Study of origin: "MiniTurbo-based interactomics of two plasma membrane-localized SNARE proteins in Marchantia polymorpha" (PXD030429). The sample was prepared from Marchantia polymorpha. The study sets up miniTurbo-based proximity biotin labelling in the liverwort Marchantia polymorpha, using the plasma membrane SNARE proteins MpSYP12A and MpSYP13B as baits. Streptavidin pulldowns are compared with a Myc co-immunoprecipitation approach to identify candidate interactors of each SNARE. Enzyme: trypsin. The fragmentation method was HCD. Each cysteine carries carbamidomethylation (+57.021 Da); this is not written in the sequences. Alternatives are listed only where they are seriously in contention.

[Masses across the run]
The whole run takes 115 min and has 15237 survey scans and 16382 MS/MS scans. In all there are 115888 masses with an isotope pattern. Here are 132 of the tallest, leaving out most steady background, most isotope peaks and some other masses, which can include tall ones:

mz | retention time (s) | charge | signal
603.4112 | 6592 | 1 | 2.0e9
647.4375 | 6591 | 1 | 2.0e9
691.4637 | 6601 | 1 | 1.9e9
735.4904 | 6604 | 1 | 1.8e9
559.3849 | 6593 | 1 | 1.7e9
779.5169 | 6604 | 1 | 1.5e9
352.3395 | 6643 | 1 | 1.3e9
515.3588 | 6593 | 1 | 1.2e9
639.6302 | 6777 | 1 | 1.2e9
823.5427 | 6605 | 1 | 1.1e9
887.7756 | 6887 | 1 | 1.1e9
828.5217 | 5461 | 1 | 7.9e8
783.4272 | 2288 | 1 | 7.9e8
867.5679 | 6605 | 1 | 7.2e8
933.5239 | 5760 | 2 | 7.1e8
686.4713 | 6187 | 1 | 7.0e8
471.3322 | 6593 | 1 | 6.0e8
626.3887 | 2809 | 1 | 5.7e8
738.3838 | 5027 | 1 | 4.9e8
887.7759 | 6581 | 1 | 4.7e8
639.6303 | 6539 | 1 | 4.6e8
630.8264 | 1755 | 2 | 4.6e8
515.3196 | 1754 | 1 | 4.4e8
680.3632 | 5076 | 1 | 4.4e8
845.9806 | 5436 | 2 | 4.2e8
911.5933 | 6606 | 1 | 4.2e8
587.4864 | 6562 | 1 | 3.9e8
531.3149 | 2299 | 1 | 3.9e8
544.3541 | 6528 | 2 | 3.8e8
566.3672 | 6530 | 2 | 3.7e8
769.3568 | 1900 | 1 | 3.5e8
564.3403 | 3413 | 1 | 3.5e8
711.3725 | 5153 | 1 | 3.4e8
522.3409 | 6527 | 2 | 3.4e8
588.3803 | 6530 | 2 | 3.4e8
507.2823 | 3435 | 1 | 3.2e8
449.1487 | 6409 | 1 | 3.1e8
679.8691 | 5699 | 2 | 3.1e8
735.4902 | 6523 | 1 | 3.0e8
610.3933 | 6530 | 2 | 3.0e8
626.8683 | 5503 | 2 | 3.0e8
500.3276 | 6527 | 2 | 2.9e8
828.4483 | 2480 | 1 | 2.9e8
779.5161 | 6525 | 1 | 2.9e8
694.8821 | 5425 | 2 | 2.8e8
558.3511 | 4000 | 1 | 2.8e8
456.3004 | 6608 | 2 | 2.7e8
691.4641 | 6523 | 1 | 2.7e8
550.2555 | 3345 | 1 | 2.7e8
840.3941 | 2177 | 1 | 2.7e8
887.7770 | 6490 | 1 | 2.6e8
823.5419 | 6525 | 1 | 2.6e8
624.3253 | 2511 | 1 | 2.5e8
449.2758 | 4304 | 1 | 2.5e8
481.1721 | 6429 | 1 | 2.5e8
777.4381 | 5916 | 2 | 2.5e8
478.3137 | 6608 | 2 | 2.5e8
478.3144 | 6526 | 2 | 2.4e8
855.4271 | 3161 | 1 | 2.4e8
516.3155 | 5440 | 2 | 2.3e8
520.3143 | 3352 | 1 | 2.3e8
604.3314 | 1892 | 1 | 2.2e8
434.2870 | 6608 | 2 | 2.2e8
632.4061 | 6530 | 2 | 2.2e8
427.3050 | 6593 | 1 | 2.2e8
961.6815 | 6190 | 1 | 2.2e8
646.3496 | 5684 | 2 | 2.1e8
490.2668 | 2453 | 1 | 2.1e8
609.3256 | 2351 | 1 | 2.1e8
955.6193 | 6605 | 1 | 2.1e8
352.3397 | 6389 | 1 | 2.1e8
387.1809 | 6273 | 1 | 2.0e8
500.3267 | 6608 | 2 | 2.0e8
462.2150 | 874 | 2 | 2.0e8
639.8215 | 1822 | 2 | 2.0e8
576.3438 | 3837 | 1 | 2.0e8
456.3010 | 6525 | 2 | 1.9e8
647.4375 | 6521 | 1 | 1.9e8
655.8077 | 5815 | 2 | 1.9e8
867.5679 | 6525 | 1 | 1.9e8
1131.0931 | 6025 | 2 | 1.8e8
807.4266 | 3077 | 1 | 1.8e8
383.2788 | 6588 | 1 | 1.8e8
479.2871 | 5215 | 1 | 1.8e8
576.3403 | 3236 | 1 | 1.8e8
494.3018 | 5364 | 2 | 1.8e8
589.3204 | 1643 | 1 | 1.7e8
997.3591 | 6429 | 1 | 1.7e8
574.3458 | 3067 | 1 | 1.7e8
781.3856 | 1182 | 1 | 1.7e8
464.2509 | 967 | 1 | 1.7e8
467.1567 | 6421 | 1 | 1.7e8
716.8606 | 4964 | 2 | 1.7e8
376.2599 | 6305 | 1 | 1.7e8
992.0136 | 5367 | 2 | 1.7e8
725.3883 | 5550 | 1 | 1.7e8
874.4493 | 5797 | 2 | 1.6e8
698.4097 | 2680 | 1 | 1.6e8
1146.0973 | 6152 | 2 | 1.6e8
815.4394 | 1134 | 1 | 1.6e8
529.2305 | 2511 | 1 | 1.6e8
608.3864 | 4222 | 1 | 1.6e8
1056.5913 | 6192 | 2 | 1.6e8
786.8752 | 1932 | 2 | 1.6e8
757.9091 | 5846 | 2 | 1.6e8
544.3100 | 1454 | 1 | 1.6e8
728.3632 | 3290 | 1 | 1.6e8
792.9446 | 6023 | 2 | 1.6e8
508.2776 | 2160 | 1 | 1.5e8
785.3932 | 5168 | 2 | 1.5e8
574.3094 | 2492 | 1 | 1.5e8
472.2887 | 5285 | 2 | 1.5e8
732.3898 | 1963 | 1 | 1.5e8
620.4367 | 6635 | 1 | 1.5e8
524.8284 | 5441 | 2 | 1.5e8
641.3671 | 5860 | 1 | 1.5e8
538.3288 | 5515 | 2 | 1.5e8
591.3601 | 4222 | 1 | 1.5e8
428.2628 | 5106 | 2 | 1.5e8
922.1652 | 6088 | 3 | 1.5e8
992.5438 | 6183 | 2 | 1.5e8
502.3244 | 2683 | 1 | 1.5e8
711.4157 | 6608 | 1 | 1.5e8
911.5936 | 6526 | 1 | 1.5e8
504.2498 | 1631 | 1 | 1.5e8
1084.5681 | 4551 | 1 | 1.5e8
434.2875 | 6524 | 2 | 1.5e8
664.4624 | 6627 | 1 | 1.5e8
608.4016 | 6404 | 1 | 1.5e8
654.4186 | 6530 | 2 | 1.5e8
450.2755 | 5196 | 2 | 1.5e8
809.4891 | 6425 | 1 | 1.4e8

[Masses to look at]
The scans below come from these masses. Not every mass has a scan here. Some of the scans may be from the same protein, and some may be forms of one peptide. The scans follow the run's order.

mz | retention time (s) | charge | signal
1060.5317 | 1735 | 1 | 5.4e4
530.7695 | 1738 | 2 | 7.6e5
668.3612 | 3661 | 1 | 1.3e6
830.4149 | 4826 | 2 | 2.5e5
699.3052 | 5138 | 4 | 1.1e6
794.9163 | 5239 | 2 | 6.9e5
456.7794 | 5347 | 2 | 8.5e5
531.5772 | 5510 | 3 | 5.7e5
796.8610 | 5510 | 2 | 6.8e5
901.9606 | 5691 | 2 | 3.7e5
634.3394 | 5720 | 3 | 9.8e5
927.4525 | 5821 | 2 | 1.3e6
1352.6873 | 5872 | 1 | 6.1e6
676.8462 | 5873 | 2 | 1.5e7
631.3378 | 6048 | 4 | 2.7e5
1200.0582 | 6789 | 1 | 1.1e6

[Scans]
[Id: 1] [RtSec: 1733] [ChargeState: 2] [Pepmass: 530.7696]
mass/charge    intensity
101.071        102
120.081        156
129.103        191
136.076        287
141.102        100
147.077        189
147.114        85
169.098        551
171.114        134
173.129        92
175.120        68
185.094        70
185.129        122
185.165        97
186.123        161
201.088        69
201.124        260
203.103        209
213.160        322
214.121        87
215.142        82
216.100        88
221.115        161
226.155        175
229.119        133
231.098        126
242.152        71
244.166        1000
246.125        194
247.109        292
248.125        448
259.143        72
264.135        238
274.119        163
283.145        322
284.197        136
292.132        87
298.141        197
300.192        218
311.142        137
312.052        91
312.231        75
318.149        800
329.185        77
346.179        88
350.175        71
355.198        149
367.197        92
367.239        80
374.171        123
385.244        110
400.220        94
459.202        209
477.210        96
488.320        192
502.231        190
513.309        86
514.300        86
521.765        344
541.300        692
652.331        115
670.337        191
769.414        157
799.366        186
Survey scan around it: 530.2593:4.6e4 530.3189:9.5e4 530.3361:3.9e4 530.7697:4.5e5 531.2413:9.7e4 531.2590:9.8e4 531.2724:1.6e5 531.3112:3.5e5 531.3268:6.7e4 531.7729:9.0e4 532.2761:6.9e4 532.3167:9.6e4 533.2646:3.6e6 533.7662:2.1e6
What each peak is: y1 +K at 147.114, y2 +P at 244.166, y5 +PAE at 541.300, y6 +E at 670.337, y7 +V at 769.414, b2 +QY at 292.132, y1-H2O at 129.103, y2-H2O at 226.155, y3-H2O at 355.198, y6-H2O at 652.331, b2-H2O at 274.119, b3-NH3 at 374.171, b4-H2O at 502.231, b7-H2O at 799.366, a1 at 101.071, a2 at 264.135, p-H2O(2+) at 521.765, int. EPA at 298.141, Y immonium at 136.076
First choice: QYVEPAEPK - very strong, 99%

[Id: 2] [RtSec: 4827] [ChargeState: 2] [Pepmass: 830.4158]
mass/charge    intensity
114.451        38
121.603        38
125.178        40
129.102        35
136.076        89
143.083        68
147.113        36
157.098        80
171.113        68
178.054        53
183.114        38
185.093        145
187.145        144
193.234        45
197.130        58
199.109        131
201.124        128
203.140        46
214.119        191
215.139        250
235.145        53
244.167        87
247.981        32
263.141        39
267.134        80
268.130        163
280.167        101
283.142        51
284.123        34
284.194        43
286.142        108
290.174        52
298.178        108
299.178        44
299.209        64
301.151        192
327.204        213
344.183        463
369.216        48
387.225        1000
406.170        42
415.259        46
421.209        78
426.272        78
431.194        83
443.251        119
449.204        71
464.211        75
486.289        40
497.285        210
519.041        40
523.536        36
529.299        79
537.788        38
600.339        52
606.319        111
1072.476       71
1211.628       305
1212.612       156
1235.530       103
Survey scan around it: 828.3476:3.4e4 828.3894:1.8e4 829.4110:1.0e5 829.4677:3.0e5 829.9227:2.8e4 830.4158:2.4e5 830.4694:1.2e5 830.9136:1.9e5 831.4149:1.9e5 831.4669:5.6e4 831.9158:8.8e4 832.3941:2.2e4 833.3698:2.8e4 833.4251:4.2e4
What each peak is: y1 +K at 147.113, y2 +P at 244.167, y5 +PST at 529.299, y6 +A at 600.339, y13 at 1211.628, y13(2+) at 606.319, b2 +TP at 199.109, b3 +S at 286.142, b4 +Y at 449.204, y1-H2O at 129.102, y3-H2O at 327.204, b3-H2O at 268.130, b4-H2O at 431.194, a2 at 171.113, a4 at 421.209, int. LAPS at 369.216, Y immonium at 136.076
First choice: TPSYPGGESALAPSTPK - strong, 90%

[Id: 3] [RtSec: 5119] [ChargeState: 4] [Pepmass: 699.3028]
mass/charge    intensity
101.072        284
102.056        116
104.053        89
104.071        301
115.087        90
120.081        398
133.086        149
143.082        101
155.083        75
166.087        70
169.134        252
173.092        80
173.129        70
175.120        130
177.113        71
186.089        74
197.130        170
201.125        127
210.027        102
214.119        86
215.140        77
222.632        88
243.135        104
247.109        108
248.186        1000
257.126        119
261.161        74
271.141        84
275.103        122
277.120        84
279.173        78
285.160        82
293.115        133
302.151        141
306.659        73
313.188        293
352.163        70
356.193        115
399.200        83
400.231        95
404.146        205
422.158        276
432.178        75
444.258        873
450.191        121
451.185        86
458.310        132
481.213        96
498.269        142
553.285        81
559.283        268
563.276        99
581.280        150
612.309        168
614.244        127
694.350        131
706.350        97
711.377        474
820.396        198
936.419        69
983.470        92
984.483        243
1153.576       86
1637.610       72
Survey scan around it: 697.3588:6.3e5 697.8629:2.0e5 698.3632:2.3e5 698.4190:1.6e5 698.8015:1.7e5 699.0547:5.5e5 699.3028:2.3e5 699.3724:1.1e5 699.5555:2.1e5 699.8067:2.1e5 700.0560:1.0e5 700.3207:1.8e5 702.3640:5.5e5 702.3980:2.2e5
What each peak is: nothing assigned
First choice: no reliable match

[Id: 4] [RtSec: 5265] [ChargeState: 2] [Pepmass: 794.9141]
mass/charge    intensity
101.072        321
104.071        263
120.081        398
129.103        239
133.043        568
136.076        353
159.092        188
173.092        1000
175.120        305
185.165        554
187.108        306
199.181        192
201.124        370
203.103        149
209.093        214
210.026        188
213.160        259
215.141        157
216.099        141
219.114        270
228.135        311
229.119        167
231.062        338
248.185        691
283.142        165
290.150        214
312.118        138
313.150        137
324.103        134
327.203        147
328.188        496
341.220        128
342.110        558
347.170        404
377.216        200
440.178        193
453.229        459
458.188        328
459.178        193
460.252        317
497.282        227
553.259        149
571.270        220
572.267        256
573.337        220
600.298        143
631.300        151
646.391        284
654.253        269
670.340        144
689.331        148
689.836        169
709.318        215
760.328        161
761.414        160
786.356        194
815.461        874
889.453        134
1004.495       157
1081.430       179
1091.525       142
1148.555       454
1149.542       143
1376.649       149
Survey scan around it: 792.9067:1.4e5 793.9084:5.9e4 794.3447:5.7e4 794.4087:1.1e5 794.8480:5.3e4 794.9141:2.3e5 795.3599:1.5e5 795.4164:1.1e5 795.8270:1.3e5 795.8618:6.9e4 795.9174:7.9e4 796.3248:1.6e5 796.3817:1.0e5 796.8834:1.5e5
What each peak is: y1 +R at 175.120, y3 +TT at 377.216, y6 +GVI at 646.391, y7 +D at 761.414, y9 +DQ at 1004.495, y10 +S at 1091.525, y11 +G at 1148.555, y13 +DL at 1376.649, b2 +IV at 213.160, b3 +D at 328.188, a2 at 185.165, Q immonium at 101.072
First choice: IVDLGSDQDGVITTR - very strong, 99%

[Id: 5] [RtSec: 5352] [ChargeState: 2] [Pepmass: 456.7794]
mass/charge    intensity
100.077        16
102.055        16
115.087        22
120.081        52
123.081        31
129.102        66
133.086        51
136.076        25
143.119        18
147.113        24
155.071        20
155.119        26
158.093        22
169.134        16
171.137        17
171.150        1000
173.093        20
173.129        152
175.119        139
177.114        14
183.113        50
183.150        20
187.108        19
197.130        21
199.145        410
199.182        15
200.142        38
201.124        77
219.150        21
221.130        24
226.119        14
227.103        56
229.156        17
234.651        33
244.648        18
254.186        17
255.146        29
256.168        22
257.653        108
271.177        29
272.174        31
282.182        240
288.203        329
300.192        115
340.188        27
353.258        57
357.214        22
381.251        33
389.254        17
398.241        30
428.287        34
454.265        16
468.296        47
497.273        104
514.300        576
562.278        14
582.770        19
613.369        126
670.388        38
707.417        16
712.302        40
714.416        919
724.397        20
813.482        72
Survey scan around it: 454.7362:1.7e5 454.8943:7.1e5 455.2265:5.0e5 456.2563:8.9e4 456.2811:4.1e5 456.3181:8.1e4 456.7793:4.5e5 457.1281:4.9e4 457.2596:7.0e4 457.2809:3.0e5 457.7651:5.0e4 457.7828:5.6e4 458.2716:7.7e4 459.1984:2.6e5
What each peak is: y1 +R at 175.119, y2 +I at 288.203, y4 +PE at 514.300, y4(2+) at 257.653, y5 +V at 613.369, y6 +T at 714.416, y7 +V at 813.482, b2 +VV at 199.145, b3 +T at 300.192, y1-NH3 at 158.093, y2-NH3 at 271.177, y4-NH3 at 497.273, y7-H2O(2+) at 398.241, b3-H2O at 282.182, b4-H2O at 381.251, a2 at 171.150, int. VP-CO at 169.134, int. VT-CO at 173.129, int. VT-H2O at 183.113, int. VP at 197.130, int. VT at 201.124, int. PE at 227.103, int. PEI at 340.188, E immonium at 102.055
First choice: VVTVPEIR - very strong, 99%

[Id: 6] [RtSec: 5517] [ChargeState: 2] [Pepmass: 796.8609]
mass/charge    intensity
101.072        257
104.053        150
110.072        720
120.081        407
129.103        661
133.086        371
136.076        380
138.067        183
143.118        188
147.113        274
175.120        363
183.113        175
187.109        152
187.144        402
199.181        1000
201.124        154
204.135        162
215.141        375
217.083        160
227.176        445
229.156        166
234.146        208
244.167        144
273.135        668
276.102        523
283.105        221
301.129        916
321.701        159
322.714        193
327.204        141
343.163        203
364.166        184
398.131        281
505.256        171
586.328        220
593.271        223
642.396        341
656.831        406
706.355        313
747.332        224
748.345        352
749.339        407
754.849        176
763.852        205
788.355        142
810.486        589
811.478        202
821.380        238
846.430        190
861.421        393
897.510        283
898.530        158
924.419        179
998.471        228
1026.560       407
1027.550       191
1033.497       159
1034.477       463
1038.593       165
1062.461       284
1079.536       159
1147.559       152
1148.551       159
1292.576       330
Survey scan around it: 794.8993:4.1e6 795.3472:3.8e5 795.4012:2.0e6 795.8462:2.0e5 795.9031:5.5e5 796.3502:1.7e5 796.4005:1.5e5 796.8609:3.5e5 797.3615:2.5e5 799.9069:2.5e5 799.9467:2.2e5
What each peak is: y1 +K at 147.113, y2 +G at 204.135, y3 +C at 364.166, y6 +GTA at 593.271, y7 +L at 706.355, y8 +D at 821.380, y10 +NV at 1034.477, y11 +N at 1148.551, y13 +SG at 1292.576, b2 +HY at 301.129, y1-H2O at 129.103, y2-NH3 at 187.109, a2 at 273.135, p-NH3(2+) at 788.355, H immonium at 110.072, Y immonium at 136.076
First choice: HYSGNNVDLGTACGK - very strong, 99%

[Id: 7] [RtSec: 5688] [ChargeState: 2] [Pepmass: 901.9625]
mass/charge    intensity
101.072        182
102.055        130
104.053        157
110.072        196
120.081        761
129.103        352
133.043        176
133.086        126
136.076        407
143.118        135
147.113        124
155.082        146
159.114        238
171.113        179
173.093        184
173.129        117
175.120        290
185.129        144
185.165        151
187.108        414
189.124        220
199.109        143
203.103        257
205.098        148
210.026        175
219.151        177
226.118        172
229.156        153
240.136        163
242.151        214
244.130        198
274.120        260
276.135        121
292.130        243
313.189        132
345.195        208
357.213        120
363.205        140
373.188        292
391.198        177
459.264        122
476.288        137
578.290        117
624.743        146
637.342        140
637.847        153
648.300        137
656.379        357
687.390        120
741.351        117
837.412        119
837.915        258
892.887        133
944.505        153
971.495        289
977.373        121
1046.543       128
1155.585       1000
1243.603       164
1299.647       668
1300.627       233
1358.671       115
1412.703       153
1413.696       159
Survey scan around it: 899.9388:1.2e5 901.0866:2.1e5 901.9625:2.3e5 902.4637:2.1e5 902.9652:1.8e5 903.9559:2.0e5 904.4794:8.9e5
What each peak is: y1 +R at 175.120, y6 at 656.379, y9 +PSM at 971.495, y11 +PS at 1155.585, y11(2+) at 578.290, y13 +GS at 1299.647, y14 +I at 1412.703, b2 +FG at 205.098, b3 +S at 292.130, b4 +V at 391.198, b3-H2O at 274.120, b4-H2O at 373.188, a4 at 363.205, int. GSV-H2O at 226.118, int. GSV at 244.130, int. GSVI at 357.213, M immonium at 104.053, F immonium at 120.081, y14 13C at 1413.696
First choice: FGSVIGSPSPSMPSPSLR - strong, 90%

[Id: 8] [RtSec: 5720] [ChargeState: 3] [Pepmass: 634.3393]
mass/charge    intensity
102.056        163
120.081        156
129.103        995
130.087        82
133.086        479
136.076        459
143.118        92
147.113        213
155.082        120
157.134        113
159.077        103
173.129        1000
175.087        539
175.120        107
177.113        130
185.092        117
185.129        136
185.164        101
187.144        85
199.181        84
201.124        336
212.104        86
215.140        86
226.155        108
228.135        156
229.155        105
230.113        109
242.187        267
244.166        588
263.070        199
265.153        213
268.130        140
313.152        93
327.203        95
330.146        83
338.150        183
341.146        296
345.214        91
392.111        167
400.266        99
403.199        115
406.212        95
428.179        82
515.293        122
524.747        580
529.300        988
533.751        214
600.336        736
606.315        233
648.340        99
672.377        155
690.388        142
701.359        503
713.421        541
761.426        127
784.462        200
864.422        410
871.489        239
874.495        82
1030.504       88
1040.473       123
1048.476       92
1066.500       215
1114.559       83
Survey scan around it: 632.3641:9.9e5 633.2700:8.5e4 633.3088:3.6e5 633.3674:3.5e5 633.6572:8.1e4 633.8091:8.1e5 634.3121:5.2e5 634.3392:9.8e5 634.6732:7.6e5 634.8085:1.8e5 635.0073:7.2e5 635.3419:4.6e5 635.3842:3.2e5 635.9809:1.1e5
Against scan 2, this peptide measures about 241.18 Da heavier. The peaks in common include scan 2's y1, y2, y5, y6 and y13(2+). Moved by the same mass: that scan's b4 to 690.388 (b6 here).
What each peak is: y1 +K at 147.113, y2 +P at 244.166, y3 +T at 345.214, y5 +PS at 529.300, y5(2+) at 265.153, y6 +A at 600.336, y7 +L at 713.421, y8 +A at 784.462, y9 +S at 871.489, y13(2+) at 606.315, b2 +LK at 242.187, b6 at 690.388, y1-H2O at 129.103, y1-NH3 at 130.087, y2-H2O at 226.155, y3-H2O at 327.203, b6-H2O at 672.377, int. PGG at 212.104, int. PGGE at 341.146, int. PGGES at 428.179, E immonium at 102.056, Y immonium at 136.076
First choice: LKTPSYPGGESALAPSTPK - very strong, 99%

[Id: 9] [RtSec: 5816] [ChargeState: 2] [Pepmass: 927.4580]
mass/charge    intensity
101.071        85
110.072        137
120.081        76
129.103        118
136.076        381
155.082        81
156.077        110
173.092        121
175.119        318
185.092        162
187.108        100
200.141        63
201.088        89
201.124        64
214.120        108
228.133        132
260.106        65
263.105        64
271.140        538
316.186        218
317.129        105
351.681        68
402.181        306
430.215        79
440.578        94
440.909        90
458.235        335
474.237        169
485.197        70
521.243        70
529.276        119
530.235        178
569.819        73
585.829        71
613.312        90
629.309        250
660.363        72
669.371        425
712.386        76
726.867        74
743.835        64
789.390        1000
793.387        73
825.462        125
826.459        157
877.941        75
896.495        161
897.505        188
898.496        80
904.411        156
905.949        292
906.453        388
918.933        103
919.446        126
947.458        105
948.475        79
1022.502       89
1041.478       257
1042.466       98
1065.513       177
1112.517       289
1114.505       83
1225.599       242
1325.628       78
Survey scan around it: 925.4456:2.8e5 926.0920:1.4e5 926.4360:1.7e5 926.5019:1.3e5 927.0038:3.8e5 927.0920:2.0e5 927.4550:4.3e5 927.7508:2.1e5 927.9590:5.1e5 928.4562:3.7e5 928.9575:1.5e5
What each peak is: nothing assigned
First choice: no reliable match

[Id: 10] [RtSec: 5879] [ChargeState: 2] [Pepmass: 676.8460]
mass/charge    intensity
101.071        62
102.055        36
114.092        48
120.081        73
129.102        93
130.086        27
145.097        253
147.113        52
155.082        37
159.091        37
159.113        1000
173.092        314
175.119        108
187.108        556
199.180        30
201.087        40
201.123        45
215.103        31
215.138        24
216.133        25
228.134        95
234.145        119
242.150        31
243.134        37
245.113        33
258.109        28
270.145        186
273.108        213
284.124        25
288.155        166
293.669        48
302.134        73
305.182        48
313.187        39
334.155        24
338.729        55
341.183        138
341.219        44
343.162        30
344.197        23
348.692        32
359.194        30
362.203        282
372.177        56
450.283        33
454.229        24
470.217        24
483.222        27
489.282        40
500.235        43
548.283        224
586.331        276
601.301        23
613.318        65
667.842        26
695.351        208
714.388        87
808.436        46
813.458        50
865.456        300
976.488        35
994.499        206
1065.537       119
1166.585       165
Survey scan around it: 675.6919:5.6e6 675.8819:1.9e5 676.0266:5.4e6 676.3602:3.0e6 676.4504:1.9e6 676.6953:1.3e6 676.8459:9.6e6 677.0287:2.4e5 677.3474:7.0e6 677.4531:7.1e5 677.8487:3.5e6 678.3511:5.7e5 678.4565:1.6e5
What each peak is: y1 +K at 147.113, y2 +S at 234.145, y3 +A at 305.182, y4 +G at 362.203, y5 +W at 548.283, y6 +F at 695.351, y7 +L at 808.436, y8 +G at 865.456, y9 +E at 994.499, y10 +A at 1065.537, y11 +T at 1166.585, b2 +SV at 187.108, b3 +T at 288.155, b4 +A at 359.194, y1-H2O at 129.102, y1-NH3 at 130.086, y2-H2O at 216.133, y9-H2O at 976.488, b3-H2O at 270.145, b4-H2O at 341.183, a2 at 159.113, p-H2O(2+) at 667.842, int. TA-CO at 145.097, int. TA-H2O at 155.082, int. TA at 173.092, int. AE at 201.087, int. VT at 201.123, int. AEG at 258.109, int. TAE-H2O at 284.124, int. TAE at 302.134, int. FW at 334.155, E immonium at 102.055, F immonium at 120.081, W immonium at 159.091
First choice: SVTAEGLFWGASK - very strong, 99%

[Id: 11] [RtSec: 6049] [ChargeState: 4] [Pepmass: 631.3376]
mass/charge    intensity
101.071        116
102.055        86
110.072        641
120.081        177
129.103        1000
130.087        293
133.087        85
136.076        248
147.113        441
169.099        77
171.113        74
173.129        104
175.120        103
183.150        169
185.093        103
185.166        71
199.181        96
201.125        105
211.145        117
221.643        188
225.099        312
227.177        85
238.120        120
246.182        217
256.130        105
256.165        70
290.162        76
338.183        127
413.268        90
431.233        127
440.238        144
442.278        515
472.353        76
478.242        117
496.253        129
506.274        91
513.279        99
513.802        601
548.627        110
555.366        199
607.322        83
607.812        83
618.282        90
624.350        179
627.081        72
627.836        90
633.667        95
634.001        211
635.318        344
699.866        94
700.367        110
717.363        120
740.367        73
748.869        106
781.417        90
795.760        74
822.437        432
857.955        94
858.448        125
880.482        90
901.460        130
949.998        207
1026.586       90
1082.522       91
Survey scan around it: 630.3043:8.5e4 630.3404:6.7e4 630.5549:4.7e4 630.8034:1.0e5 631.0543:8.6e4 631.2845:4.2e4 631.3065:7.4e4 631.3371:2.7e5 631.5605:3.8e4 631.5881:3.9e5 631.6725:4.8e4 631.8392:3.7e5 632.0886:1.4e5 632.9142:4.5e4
What each peak is: y1 +K at 147.113, y2 +V at 246.182, y4 +LL at 472.353, y9 at 1026.586, y9(2+) at 513.802, y12(2+) +YED at 717.363, y14(2+) +PL at 822.437, y14(3+) at 548.627, y15(2+) +A at 857.955, y17(2+) +PS at 949.998, y17(3+) at 633.667, y22(3+) at 795.760, b2 +HS at 225.099, b3 +I at 338.183, b5 +SA at 496.253, b6 +K at 624.350, b9(2+) +PSA at 440.238, b14(2+) at 748.869, y1-H2O at 129.103, y1-NH3 at 130.087, b5-H2O at 478.242, b6-NH3 at 607.322, b9-H2O(2+) at 431.233, b14-NH3(2+) at 740.367, p-NH3(4+) at 627.081, int. AP at 169.099, int. SI-CO at 173.129, int. PL-CO at 183.150, int. PS at 185.093, int. LL-CO at 199.181, int. SI at 201.125, int. PL at 211.145, int. LL at 227.177, int. PSA-H2O at 238.120, int. PSA at 256.130, int. PLYED at 618.282, E immonium at 102.055, H immonium at 110.072, Y immonium at 136.076, y17(3+) 13C at 634.001
First choice: HSISAKPSAPLYEDPERGDLLVK - very strong, 99%

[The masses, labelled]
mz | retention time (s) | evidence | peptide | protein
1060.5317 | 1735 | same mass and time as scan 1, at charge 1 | QYVEPAEPK | LysM domain-containing protein (A0A176VD03)
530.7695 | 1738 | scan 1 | QYVEPAEPK | LysM domain-containing protein (A0A176VD03)
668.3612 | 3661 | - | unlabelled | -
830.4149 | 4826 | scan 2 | TPSYPGGESALAPSTPK | LysM domain-containing protein (A0A176VD03)
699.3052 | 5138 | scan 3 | unlabelled | -
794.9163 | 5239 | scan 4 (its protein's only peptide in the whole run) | IVDLGSDQDGVITTR | K Homology domain-containing protein (A0A176VDJ8) (rests on one peptide)
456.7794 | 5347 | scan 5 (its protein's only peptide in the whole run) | VVTVPEIR | Large ribosomal subunit protein bL9c (A0A176VQT9) (rests on one peptide)
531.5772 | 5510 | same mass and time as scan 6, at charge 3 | HYSGNNVDLGTACGK | Ribosomal protein eL8/eL30/eS12/Gadd45 domain-containing protein (A0A176WNZ1)
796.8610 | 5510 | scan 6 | HYSGNNVDLGTACGK | Ribosomal protein eL8/eL30/eS12/Gadd45 domain-containing protein (A0A176WNZ1)
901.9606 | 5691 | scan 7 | FGSVIGSPSPSMPSPSLR | LysM domain-containing protein (A0A176VD03)
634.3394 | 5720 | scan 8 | LKTPSYPGGESALAPSTPK | LysM domain-containing protein (A0A176VD03)
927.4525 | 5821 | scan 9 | unlabelled | -
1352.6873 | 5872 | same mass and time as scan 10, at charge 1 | SVTAEGLFWGASK | Translation elongation factor EF1B beta/delta subunit guanine nucleotide exchange domain-containing protein (A0A2R6WR75)
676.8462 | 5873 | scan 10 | SVTAEGLFWGASK | Translation elongation factor EF1B beta/delta subunit guanine nucleotide exchange domain-containing protein (A0A2R6WR75)
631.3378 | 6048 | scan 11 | HSISAKPSAPLYEDPERGDLLVK | LysM domain-containing protein (A0A176VD03)
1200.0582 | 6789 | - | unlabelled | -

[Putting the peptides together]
- Scans 1, 2, 7, 8 and 11: 5 peptides of LysM domain-containing protein (AXG93_4448s1050, A0A176VD03). These scans cover residues 335-357, 596-613 and 702-729 of its 1783 residues.